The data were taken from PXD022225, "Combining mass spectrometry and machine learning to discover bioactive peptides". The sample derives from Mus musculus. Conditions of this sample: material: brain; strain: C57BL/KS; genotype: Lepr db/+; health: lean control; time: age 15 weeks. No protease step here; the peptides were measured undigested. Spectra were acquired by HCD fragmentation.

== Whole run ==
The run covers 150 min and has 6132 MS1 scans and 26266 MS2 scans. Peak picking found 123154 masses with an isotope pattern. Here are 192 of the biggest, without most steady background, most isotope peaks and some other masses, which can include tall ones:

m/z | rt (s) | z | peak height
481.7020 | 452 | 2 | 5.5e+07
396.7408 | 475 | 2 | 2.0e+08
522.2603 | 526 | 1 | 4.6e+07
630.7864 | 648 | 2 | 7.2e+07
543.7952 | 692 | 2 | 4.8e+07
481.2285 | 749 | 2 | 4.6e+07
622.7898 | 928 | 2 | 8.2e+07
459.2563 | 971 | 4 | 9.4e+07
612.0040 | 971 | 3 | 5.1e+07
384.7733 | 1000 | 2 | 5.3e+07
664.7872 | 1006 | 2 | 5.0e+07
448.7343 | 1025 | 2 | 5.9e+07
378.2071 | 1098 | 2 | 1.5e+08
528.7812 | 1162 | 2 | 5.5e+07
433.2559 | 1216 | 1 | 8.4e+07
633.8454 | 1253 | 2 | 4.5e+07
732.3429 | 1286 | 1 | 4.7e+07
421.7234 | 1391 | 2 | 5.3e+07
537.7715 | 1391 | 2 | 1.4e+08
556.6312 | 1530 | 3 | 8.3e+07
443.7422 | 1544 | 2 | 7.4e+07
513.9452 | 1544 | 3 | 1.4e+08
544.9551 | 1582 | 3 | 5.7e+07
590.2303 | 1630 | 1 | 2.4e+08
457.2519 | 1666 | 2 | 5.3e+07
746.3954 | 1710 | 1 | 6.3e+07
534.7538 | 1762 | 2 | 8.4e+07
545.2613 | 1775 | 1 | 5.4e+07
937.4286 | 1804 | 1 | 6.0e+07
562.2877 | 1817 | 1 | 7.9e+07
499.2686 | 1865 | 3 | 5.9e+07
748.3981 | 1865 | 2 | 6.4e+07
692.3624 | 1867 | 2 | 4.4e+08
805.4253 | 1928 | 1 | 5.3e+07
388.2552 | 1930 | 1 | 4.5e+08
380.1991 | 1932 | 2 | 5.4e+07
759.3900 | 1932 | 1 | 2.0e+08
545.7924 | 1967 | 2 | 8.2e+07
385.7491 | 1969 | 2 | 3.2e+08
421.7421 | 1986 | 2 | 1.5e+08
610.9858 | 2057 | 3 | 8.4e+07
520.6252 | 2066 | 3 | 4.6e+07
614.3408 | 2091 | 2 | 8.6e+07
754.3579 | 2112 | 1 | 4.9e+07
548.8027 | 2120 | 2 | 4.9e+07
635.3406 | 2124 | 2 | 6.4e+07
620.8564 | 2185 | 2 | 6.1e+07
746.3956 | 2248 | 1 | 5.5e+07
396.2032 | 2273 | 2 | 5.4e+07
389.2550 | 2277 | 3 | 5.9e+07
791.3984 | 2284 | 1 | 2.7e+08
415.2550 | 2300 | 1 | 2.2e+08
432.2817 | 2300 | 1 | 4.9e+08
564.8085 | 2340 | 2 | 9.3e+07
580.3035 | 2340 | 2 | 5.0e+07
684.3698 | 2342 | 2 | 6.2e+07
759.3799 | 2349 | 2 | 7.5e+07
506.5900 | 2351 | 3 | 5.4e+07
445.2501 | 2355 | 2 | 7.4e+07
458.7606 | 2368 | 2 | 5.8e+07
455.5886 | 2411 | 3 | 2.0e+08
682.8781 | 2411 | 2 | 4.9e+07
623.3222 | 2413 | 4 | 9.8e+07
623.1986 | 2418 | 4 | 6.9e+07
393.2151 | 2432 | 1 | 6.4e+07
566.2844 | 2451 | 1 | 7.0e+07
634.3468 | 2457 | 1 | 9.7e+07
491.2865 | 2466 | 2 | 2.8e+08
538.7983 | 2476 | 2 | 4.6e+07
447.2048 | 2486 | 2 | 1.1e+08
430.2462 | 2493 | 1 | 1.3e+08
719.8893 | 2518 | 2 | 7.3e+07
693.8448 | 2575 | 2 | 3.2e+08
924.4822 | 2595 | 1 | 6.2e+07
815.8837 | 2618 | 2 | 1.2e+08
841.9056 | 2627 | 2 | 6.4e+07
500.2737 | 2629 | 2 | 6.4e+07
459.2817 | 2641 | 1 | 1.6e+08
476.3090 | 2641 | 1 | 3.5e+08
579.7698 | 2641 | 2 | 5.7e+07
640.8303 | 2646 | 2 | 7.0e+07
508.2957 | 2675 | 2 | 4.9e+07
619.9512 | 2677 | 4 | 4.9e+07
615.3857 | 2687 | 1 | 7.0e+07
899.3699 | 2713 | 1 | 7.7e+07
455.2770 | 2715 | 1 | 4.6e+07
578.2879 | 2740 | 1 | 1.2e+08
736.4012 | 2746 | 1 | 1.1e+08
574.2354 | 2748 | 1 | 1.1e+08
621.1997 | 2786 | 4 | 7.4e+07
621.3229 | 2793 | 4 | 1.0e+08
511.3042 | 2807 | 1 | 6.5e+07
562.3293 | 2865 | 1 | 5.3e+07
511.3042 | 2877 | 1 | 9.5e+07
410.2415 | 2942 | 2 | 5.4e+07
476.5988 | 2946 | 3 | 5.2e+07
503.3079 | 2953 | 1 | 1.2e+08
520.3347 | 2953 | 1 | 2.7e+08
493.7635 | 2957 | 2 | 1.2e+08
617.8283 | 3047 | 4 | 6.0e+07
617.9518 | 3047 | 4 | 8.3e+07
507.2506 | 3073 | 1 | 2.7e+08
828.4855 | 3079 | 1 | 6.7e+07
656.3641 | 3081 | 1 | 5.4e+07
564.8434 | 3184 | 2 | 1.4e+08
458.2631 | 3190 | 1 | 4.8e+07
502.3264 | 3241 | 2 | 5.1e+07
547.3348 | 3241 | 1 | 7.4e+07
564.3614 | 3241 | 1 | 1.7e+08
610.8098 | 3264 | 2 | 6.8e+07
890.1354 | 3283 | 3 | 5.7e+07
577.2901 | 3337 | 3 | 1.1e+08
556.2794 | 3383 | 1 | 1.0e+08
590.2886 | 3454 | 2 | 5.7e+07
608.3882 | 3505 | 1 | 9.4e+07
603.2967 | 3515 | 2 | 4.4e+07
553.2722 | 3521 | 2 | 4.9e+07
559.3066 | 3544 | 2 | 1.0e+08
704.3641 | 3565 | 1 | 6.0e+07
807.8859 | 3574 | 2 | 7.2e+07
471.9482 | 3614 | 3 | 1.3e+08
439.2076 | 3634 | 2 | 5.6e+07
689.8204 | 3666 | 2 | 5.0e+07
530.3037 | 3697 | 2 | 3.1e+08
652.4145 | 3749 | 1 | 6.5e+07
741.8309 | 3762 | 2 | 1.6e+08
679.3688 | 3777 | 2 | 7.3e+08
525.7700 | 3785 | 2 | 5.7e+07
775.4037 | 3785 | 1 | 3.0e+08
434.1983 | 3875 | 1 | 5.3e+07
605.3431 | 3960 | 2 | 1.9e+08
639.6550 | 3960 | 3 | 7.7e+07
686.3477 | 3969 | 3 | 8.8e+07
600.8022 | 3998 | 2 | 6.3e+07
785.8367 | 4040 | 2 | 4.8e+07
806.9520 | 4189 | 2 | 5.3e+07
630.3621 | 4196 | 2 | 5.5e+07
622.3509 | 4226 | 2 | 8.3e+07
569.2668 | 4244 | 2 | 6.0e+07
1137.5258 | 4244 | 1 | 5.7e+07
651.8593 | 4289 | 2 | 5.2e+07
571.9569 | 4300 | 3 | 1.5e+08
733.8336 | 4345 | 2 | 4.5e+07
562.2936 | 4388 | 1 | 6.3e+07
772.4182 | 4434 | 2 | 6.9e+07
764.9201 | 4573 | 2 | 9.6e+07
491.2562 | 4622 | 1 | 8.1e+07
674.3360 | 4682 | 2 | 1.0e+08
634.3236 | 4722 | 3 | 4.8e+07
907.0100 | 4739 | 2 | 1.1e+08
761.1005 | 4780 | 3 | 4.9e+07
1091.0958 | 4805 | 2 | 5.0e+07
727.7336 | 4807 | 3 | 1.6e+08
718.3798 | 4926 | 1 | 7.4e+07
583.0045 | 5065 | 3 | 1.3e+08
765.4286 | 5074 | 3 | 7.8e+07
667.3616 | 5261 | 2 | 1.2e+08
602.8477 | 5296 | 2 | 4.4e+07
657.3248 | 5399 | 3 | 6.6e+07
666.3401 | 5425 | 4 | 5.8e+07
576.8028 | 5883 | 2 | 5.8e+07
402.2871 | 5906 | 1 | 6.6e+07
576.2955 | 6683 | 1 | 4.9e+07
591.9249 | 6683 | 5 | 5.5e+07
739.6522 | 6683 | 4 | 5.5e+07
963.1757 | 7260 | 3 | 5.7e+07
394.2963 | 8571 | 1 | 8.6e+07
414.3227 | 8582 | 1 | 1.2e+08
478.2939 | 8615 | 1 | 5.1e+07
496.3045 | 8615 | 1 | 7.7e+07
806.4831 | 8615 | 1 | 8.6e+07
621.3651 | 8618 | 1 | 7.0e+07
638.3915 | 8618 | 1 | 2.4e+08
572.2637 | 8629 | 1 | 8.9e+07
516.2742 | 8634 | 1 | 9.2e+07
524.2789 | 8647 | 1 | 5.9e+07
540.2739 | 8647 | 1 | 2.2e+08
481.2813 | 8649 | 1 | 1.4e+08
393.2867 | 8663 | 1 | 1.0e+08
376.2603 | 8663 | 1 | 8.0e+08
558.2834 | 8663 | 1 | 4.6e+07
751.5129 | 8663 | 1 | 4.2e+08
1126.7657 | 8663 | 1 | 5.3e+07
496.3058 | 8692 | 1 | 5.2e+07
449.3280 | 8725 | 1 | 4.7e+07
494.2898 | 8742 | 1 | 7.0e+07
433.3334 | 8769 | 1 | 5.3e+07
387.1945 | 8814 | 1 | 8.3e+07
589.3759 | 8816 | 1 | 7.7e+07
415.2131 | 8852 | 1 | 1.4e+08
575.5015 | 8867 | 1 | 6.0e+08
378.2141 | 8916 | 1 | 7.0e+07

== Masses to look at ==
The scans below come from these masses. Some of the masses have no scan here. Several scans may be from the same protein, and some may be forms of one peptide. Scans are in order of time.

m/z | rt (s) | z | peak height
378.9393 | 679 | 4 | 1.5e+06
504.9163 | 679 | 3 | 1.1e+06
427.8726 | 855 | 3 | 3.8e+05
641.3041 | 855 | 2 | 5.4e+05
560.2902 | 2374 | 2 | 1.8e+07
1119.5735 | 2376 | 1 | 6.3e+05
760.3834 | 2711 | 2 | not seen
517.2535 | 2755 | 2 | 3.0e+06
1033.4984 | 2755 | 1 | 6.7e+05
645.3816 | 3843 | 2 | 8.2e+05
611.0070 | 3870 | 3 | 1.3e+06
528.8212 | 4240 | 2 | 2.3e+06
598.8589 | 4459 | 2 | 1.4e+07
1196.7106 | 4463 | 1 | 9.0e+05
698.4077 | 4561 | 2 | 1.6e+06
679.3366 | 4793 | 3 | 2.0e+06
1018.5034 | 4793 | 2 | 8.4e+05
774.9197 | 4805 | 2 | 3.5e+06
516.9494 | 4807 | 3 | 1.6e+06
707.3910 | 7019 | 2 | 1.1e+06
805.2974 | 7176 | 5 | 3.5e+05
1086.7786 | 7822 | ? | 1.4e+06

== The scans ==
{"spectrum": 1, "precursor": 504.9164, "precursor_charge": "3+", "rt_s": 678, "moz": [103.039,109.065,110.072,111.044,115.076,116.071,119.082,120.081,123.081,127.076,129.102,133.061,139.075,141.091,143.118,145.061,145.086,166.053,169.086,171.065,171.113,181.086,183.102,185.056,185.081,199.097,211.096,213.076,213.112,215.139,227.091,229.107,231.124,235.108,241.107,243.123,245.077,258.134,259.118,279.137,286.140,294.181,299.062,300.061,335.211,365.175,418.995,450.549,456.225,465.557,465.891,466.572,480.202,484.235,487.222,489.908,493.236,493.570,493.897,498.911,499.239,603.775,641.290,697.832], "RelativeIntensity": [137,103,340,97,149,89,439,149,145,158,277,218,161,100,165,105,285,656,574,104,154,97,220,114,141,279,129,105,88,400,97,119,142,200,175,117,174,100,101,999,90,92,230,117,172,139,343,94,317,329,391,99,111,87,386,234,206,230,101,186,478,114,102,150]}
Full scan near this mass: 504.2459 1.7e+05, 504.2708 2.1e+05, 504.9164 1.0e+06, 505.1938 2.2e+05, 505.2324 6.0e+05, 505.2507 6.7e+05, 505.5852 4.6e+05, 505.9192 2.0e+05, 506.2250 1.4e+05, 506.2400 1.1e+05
Proposed peptide: DNHRSFSDKHGLT-[Amidated] - strong, 90%
Fragment ions:
119.082  y1 +T-[Amidated]
466.572  y12^3+
480.202  b8^2+
641.290  b11^2+ +KHG
697.832  b12^2+ +L
603.775  b10-18^2+
498.911  precursor-18^3+
499.239  precursor-17^3+
110.072  immonium H
120.081  immonium F

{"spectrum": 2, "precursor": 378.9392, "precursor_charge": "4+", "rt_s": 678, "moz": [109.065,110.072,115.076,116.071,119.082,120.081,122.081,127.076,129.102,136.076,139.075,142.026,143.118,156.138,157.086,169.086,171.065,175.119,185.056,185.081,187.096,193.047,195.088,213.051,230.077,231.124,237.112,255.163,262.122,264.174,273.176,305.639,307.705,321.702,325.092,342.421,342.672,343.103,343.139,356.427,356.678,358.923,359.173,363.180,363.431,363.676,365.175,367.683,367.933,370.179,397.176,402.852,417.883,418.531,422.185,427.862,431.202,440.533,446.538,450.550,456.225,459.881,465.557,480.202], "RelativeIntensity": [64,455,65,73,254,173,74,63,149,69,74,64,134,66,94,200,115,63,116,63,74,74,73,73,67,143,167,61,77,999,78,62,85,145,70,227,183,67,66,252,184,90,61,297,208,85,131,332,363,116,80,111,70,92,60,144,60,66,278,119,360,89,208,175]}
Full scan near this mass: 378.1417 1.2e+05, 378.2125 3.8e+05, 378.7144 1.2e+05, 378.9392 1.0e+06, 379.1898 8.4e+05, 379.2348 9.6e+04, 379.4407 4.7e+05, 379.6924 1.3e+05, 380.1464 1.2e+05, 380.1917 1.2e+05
Proposed peptide: DNHRSFSDKHGLT-[Amidated] - very strong, 99%
Fragment ions:
119.082  y1 +T-[Amidated]
230.077  b2 +DN
262.122  b4^2+ +HR
305.639  b5^2+ +S
480.202  b8^2+ +FSD
427.862  b11^3+ +KHG
465.557  b12^3+ +L
213.051  b2-17
110.072  immonium H
120.081  immonium F

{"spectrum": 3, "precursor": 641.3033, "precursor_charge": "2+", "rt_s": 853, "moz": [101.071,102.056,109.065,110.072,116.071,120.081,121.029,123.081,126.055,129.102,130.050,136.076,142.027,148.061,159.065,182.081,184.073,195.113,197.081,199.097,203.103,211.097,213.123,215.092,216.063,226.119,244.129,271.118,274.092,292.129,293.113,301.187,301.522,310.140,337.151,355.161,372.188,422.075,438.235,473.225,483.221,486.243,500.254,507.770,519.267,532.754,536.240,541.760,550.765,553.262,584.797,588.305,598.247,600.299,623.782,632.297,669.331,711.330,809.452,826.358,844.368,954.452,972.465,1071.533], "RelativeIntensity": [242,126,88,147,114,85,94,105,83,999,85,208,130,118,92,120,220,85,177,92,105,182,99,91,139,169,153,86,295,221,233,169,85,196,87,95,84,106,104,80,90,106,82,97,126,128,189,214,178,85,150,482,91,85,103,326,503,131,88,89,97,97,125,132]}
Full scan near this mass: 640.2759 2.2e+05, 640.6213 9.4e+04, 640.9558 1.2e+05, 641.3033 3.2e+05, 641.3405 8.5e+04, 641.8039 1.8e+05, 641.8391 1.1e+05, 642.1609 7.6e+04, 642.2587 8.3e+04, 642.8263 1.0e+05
Proposed peptide: EDKQDIDKQY - very strong, 99%
Fragment ions:
182.081  y1 +Y
310.140  y2 +Q
438.235  y3 +K
553.262  y4 +D
519.267  y8^2+
844.368  b7
972.465  b8 +K
550.765  b9^2+ +Q
292.129  y2-18
293.113  y2-17
536.240  y4-17
355.161  b3-18
483.221  b4-18
598.247  b5-18
711.330  b6-18
826.358  b7-18
954.452  b8-18
541.760  b9-18^2+
102.056  a1
632.297  precursor-18^2+
372.188  DKQ internal
101.071  immonium Q
136.076  immonium Y

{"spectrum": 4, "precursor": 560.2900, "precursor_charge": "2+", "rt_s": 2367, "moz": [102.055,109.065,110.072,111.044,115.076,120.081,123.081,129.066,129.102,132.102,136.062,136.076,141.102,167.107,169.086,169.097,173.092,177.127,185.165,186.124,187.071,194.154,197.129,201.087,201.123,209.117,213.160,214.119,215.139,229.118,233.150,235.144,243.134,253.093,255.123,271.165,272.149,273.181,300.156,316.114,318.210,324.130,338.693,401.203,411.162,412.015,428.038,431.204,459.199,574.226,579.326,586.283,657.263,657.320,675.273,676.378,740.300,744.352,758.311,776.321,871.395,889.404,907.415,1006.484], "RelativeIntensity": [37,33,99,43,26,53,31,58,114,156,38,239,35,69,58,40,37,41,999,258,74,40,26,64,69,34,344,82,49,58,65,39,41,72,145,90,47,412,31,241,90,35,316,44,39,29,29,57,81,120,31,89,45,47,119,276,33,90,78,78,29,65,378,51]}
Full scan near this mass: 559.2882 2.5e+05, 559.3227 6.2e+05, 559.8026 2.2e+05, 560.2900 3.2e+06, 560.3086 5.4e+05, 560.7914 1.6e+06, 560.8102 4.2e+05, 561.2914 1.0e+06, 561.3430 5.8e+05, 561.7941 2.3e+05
Proposed peptide: LVYSAHDTTL - very strong, 99%
Fragment ions:
132.102  y1 +L
233.150  y2 +T
586.283  y5 +HDT
657.320  y6 +A
744.352  y7 +S
907.415  y8 +Y
1006.484  y9 +V
213.160  b2 +LV
215.139  y2-18
889.404  y8-18
185.165  a2
324.130  AHD internal
411.162  SAHD internal
459.199  YSAH internal
110.072  immonium H
136.076  immonium Y

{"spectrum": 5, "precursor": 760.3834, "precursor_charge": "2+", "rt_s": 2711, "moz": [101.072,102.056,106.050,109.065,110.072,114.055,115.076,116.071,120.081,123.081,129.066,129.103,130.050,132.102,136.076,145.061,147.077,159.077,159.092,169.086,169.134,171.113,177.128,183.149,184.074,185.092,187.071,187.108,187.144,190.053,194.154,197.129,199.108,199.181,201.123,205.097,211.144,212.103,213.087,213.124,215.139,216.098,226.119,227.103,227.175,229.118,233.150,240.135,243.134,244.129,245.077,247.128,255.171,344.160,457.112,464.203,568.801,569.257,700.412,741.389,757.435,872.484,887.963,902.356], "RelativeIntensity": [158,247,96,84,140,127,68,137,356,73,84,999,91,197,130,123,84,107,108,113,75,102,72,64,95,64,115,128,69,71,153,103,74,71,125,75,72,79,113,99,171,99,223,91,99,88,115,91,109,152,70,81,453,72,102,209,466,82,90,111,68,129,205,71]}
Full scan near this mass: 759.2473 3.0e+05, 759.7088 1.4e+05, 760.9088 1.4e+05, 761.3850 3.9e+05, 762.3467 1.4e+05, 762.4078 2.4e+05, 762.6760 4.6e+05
Proposed peptide: none found

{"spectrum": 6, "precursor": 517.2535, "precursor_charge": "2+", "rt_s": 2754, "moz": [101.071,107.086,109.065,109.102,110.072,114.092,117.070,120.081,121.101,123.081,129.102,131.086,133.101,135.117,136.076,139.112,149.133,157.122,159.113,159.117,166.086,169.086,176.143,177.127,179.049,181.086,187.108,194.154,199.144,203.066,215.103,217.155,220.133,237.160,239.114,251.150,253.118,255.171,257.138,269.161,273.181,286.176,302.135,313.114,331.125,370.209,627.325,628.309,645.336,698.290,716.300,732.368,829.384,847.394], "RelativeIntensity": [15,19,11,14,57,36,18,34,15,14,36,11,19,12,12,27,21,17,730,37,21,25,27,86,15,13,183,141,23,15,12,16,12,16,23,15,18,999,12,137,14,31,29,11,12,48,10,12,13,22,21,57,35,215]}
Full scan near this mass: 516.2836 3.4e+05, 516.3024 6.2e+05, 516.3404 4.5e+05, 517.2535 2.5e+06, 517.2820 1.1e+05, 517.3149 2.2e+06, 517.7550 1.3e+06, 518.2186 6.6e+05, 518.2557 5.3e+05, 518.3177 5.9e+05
Proposed peptide: SVDSQFTHL - very strong, 99%
Fragment ions:
269.161  y2 +HL
370.209  y3 +T
645.336  y5 +QF
732.368  y6 +S
847.394  y7 +D
187.108  b2 +SV
302.135  b3 +D
114.092  y1-18
251.150  y2-18
627.325  y5-18
628.309  y5-17
829.384  y7-18
159.113  a2
203.066  DS internal
215.103  VD internal
239.114  TH internal
313.114  DSQ-18 internal
331.125  DSQ internal
101.071  immonium Q
110.072  immonium H
120.081  immonium F

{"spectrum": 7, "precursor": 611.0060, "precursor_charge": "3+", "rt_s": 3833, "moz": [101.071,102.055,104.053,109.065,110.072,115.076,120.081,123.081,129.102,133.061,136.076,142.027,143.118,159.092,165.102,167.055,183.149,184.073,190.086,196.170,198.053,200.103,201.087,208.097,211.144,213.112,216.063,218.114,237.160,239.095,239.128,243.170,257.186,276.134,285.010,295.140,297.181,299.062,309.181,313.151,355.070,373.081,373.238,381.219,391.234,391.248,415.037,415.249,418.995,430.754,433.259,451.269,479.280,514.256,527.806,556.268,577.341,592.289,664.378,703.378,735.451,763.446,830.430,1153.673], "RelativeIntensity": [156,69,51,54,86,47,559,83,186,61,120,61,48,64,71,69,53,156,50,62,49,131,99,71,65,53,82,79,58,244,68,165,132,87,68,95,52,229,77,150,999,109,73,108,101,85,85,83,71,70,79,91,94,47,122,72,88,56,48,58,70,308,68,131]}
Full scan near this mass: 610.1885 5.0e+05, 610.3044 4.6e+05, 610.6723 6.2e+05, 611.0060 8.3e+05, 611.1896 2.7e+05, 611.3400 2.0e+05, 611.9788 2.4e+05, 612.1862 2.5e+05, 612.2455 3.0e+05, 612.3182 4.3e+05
Proposed peptide: TSTPPPPVPPPPPPPATAL - weak, 60% / other - weak, 40%
Fragment ions:
763.446  y8
1153.673  y12

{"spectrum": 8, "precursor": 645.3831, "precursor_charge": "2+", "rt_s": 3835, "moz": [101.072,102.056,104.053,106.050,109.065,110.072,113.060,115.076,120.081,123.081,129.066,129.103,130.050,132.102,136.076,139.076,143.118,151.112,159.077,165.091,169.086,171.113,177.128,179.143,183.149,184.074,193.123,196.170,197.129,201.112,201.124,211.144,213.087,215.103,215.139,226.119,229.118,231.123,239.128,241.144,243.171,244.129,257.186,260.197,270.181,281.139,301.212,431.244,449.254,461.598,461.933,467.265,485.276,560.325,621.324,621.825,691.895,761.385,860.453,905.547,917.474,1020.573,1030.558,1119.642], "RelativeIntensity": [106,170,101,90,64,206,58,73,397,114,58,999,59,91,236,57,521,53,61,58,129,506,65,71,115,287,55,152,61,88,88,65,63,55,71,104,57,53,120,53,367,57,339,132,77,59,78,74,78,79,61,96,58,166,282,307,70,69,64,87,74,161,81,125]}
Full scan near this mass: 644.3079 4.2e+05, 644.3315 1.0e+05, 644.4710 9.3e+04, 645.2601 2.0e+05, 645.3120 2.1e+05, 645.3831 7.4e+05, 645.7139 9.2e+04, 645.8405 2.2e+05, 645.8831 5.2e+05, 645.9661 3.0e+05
Proposed peptide: AVVDGAFKEIKL - very strong, 99%
Fragment ions:
132.102  y1 +L
260.197  y2 +K
905.547  y8
1020.573  y9 +D
1119.642  y10 +V
560.325  y10^2+
171.113  b2 +AV
270.181  b3 +V
917.474  b9
1030.558  b10 +I
243.171  y2-17
143.118  a2
102.056  immonium E
120.081  immonium F

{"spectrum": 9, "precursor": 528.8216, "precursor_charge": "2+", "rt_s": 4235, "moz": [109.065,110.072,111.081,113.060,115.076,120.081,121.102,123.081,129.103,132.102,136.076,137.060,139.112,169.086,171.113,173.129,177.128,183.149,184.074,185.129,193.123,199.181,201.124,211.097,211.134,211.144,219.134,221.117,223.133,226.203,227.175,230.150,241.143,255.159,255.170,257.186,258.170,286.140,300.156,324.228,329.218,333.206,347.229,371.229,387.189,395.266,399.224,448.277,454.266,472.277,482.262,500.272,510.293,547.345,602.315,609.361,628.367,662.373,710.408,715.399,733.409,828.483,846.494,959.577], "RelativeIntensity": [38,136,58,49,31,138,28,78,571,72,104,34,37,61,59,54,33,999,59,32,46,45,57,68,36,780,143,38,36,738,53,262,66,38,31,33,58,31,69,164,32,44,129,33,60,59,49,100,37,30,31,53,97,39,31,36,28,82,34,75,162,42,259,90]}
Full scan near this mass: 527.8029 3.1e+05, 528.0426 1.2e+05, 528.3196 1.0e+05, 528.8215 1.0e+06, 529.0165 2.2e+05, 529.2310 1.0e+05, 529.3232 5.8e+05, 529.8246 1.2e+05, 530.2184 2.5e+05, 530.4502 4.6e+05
Proposed peptide: PLLADVTKSL - very strong, 99%
Fragment ions:
132.102  y1 +L
219.134  y2 +S
347.229  y3 +K
448.277  y4 +T
547.345  y5 +V
662.373  y6 +D
733.409  y7 +A
846.494  y8 +L
959.577  y9 +L
211.144  b2 +PL
324.228  b3 +L
395.266  b4 +A
510.293  b5 +D
609.361  b6 +V
710.408  b7 +T
201.124  y2-18
329.218  y3-18
715.399  y7-18
828.483  y8-18
454.266  b9-18^2+
183.149  a2
185.129  LA internal
199.181  LL-28 internal
227.175  LL internal
230.150  TK internal
286.140  ADV internal
300.156  LAD internal
387.189  ADVT internal
399.224  LADV internal

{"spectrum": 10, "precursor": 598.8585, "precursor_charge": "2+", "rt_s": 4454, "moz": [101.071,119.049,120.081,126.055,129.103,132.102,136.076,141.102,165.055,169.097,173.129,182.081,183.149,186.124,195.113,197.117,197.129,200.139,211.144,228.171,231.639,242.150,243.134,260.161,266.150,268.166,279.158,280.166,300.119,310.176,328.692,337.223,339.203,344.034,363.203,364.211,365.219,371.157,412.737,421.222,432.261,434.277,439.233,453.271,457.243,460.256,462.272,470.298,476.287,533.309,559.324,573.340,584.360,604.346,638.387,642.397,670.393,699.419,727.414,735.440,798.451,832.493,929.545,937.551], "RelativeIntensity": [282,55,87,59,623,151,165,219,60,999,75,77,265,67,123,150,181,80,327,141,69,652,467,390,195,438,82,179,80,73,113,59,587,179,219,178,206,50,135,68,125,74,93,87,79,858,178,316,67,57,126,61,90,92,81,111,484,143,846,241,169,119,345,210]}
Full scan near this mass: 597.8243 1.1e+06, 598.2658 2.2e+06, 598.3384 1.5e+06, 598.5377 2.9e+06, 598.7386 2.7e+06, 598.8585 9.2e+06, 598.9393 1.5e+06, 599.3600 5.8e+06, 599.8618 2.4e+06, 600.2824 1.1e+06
Proposed peptide: PAVPPPPAPLQI - very strong, 99%
Fragment ions:
132.102  y1 +I
260.161  y2 +Q
470.298  y4 +PL
638.387  y6 +PA
735.440  y7 +P
832.493  y8 +P
929.545  y9 +P
169.097  b2 +PA
268.166  b3 +V
365.219  b4 +P
462.272  b5 +P
559.324  b6 +P
727.414  b8 +PA
937.551  b10 +PL
242.150  y2-18
243.134  y2-17
453.271  y4-17
141.102  a2
337.223  a4
434.277  a5
699.419  a8
266.150  PPA internal
339.203  PLQ internal
363.203  PPPA internal
460.256  PPPPA internal
476.287  PPAPL internal
573.340  PPPAPL internal
604.346  PPAPLQ internal
101.071  immonium Q

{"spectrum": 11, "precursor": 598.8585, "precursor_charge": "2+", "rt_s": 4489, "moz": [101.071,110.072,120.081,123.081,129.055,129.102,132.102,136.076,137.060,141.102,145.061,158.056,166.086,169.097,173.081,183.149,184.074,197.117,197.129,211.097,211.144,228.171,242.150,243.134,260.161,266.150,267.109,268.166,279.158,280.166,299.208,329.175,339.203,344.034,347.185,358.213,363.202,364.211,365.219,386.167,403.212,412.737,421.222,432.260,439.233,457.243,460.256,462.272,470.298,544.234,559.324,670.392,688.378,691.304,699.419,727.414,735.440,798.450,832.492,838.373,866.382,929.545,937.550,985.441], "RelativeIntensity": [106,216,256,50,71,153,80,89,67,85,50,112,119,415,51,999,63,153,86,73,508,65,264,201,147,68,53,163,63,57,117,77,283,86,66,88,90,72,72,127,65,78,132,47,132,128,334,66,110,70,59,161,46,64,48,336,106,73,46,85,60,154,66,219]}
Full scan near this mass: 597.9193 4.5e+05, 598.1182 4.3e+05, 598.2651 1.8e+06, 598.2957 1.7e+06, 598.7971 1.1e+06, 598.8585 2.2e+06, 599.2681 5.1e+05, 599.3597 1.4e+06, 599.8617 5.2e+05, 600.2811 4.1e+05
Same precursor as scan 10. Recurring here: that scan's b8, b10, y1, y2, y4, y7, y8 and y9.
Proposed peptide: PAVPPPPAPLQI - very strong, 99%
Fragment ions:
132.102  y1 +I
260.161  y2 +Q
470.298  y4 +PL
735.440  y7 +PPA
832.492  y8 +P
929.545  y9 +P
169.097  b2 +PA
268.166  b3 +V
365.219  b4 +P
462.272  b5 +P
559.324  b6 +P
727.414  b8 +PA
937.550  b10 +PL
242.150  y2-18
243.134  y2-17
141.102  a2
699.419  a8
266.150  PPA internal
339.203  PLQ internal
363.202  PPPA internal
460.256  PPPPA internal
101.071  immonium Q

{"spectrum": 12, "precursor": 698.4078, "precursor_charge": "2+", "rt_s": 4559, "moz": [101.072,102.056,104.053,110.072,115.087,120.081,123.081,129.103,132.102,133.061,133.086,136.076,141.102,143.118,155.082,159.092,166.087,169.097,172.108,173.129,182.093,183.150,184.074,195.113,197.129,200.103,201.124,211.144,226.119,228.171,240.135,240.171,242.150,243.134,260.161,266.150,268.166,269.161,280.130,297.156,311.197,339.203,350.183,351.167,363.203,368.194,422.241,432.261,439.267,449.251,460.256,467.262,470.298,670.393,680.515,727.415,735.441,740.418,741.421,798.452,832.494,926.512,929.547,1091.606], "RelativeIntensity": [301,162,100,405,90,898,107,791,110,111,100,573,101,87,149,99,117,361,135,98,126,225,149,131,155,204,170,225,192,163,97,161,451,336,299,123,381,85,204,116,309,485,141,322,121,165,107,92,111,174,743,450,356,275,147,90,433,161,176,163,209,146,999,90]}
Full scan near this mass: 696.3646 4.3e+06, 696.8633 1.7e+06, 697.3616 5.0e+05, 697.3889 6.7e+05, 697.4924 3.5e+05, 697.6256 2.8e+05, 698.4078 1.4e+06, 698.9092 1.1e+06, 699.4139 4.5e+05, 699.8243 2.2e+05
Relative to scan 10, the neutral mass is about 199.10 Da heavier. Recurring here: that scan's y1, y2, y4, y7, y8 and y9. Shifted by that mass: that scan's b2 to 368.194 (b4 here), b3 to 467.262 (b5 here), b8 to 926.512 (b10 here).
Proposed peptide: QAPAVPPPPAPLQI - very strong, 99%
Fragment ions:
132.102  y1 +I
260.161  y2 +Q
470.298  y4 +PL
735.441  y7 +PPA
832.494  y8 +P
929.547  y9 +P
200.103  b2 +QA
297.156  b3 +P
368.194  b4 +A
467.262  b5 +V
926.512  b10
242.150  y2-18
243.134  y2-17
182.093  b2-18
280.130  b3-17
350.183  b4-18
351.167  b4-17
449.251  b5-18
101.072  a1
172.108  a2
269.161  a3
439.267  a5
240.135  APA internal
266.150  PPA internal
268.166  PAV internal
339.203  PLQ internal
363.203  PPPA internal
460.256  PPPPA internal

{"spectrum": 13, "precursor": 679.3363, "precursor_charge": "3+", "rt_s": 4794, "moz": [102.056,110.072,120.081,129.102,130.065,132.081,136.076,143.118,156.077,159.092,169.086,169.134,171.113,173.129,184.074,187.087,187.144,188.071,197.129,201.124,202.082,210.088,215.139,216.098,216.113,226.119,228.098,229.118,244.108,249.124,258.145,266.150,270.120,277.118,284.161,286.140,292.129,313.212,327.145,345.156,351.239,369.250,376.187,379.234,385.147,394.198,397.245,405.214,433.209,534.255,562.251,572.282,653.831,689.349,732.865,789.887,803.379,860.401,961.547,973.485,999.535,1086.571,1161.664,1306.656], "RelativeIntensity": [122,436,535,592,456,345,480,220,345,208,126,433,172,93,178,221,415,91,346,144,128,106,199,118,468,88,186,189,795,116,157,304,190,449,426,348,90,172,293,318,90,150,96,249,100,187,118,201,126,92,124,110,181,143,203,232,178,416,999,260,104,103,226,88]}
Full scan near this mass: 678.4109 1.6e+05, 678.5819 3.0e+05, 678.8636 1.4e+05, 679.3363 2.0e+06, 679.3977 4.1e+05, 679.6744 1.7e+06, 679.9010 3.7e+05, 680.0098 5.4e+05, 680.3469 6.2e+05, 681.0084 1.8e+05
Proposed peptide: GWTLNSAGYLLGPHAIDNH - strong, 90%
Fragment ions:
156.077  y1 +H
270.120  y2 +N
385.147  y3 +D
803.379  y7
860.401  y8 +G
973.485  y9 +L
1086.571  y10 +L
1306.656  y12 +GY
653.831  y12^2+
689.349  y13^2+ +A
732.865  y14^2+ +S
789.887  y15^2+ +N
244.108  b2 +GW
345.156  b3 +T
572.282  b5 +LN
184.074  y3-18^2+
327.145  b3-18
216.113  a2
216.098  SAG internal
292.129  AGY internal
405.214  AGYL internal
110.072  immonium H
136.076  immonium Y
159.092  immonium W

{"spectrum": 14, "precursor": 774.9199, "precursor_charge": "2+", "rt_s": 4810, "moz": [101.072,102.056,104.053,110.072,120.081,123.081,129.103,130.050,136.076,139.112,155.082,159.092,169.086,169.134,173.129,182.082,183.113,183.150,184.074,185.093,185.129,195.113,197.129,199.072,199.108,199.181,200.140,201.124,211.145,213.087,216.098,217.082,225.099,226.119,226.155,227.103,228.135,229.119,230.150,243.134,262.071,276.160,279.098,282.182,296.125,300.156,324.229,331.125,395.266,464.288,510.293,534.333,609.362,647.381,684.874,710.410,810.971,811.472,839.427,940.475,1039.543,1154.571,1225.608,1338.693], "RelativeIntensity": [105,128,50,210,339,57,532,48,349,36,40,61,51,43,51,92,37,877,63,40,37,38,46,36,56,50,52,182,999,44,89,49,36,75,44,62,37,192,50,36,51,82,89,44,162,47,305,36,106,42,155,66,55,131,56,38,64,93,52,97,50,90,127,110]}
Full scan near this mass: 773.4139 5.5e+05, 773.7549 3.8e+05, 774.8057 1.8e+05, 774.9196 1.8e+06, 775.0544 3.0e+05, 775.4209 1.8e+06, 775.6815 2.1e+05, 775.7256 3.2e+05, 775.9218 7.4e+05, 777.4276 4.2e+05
Against scan 9, this peptide measures about 492.20 Da heavier. The peaks in common include scan 9's b2, b3, b4, b5, b6 and b7. Shifted by that mass: scan 9's y3 to 839.427 (y7 here), y4 to 940.475 (y8 here), y5 to 1039.543 (y9 here), y6 to 1154.571 (y10 here), y7 to 1225.608 (y11 here).
Proposed peptide: PLLADVTKSLSQNY - very strong, 99%
Fragment ions:
182.082  y1 +Y
296.125  y2 +N
839.427  y7
940.475  y8 +T
1039.543  y9 +V
1154.571  y10 +D
1225.608  y11 +A
1338.693  y12 +L
211.145  b2 +PL
324.229  b3 +L
395.266  b4 +A
510.293  b5 +D
609.362  b6 +V
710.410  b7 +T
279.098  y2-17
183.150  a2
173.129  VT-28 internal
183.113  VT-18 internal
185.129  LA internal
201.124  VT internal
216.098  SQ internal
230.150  TK internal
300.156  LAD internal
101.072  immonium Q
136.076  immonium Y

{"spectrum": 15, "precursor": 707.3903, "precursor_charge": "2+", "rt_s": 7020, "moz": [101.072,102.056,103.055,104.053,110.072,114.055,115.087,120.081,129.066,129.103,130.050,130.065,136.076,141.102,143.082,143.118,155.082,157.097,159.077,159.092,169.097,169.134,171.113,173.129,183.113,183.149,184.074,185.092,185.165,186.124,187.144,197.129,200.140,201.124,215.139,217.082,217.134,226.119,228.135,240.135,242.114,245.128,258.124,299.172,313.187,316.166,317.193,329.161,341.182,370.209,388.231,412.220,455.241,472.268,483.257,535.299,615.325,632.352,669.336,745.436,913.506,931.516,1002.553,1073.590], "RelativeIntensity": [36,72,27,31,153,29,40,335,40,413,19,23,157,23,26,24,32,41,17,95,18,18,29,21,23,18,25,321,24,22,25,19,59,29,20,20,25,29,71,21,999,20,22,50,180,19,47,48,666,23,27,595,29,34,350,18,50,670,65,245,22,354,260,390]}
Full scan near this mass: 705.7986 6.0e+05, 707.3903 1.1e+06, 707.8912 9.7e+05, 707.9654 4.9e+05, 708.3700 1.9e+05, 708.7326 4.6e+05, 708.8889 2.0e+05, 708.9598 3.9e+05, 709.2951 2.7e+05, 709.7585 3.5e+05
Proposed peptide: [Acetyl]-AAGVAAWLPFARAA - very strong, 99%
Fragment ions:
317.193  y3 +RAA
388.231  y4 +A
535.299  y5 +F
632.352  y6 +P
745.436  y7 +L
931.516  y8 +W
1002.553  y9 +A
1073.590  y10 +A
114.055  b1 +[Acetyl]-A
185.092  b2 +A
242.114  b3 +G
341.182  b4 +V
412.220  b5 +A
483.257  b6 +A
669.336  b7 +W
143.082  y2-18
615.325  y6-17
157.097  a2
313.187  a4
101.072  AG-28 internal
129.066  AG internal
143.118  VA-28 internal
171.113  VA internal
217.134  PF-28 internal
228.135  AGV internal
245.128  PF internal
258.124  AW internal
299.172  AGVA internal
316.166  PFA internal
329.161  AAW internal
472.268  PFAR internal
120.081  immonium F
159.092  immonium W

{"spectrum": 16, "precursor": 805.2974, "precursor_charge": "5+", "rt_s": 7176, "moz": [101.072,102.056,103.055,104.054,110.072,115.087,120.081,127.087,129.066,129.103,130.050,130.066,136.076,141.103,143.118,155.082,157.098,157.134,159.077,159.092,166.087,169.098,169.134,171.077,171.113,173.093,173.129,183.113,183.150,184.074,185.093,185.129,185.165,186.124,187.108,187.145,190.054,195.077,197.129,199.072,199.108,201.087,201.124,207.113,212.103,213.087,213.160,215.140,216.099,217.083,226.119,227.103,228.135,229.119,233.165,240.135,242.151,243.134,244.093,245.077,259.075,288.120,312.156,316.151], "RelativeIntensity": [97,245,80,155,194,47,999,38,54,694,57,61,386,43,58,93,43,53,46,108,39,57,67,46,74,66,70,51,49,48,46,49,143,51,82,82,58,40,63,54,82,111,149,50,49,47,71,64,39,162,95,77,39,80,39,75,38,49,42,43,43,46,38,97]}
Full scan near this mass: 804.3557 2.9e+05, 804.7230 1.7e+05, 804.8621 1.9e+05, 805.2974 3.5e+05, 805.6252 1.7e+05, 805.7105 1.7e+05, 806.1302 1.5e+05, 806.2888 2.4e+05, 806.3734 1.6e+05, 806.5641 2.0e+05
Proposed peptide: unassigned

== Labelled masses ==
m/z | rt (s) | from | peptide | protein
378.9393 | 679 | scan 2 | DNHRSFSDKHGLT-[Amidated] | Gal
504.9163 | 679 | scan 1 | DNHRSFSDKHGLT-[Amidated] | Gal
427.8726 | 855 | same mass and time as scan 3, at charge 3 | EDKQDIDKQY | Septin5
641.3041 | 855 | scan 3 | EDKQDIDKQY | Septin5
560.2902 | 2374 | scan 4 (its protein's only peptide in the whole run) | LVYSAHDTTL | Acp2 (rests on one peptide)
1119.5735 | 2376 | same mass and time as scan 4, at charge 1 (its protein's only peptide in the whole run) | LVYSAHDTTL | Acp2 (rests on one peptide)
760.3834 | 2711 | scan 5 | unlabelled | -
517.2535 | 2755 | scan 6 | SVDSQFTHL | Prdx2 (or a close relative)
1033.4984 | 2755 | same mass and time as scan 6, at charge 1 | SVDSQFTHL | Prdx2 (or a close relative)
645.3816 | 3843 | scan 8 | AVVDGAFKEIKL | Prdx2
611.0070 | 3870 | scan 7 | TSTPPPPVPPPPPPPATAL (uncertain) | Wasf1, if the peptide is right
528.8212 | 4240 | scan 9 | PLLADVTKSL | Prdx2
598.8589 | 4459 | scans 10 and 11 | PAVPPPPAPLQI | Wasf1
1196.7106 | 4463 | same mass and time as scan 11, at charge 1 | PAVPPPPAPLQI | Wasf1
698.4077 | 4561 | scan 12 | QAPAVPPPPAPLQI | Wasf1
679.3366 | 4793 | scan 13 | GWTLNSAGYLLGPHAIDNH | Gal
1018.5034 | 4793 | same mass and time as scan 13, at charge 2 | GWTLNSAGYLLGPHAIDNH | Gal
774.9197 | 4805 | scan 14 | PLLADVTKSLSQNY | Prdx2
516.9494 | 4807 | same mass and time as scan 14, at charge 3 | PLLADVTKSLSQNY | Prdx2
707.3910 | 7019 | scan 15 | [Acetyl]-AAGVAAWLPFARAA | Kcnd2 (or a close relative)
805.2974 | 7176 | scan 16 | unlabelled | -
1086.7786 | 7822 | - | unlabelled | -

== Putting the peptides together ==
- Scans 1, 2 and 13: 2 peptides of Galanin peptides (Gal, P47212). These scans cover residues 33-61 of its 124 residues.
- Scans 6, 8, 9 and 14: 4 peptides of Peroxiredoxin-2 (Prdx2, Q61171). These scans cover residues 19-30, 76-84 and 102-115 of its 198 residues. 1 of the peptides could also come from a close relative.
- Scans 10, 11 and 12: 2 peptides of Actin-binding protein WASF1 (Wasf1, Q8R5H6). These scans cover residues 364-377 of its 559 residues. Scan 7 may belong here too.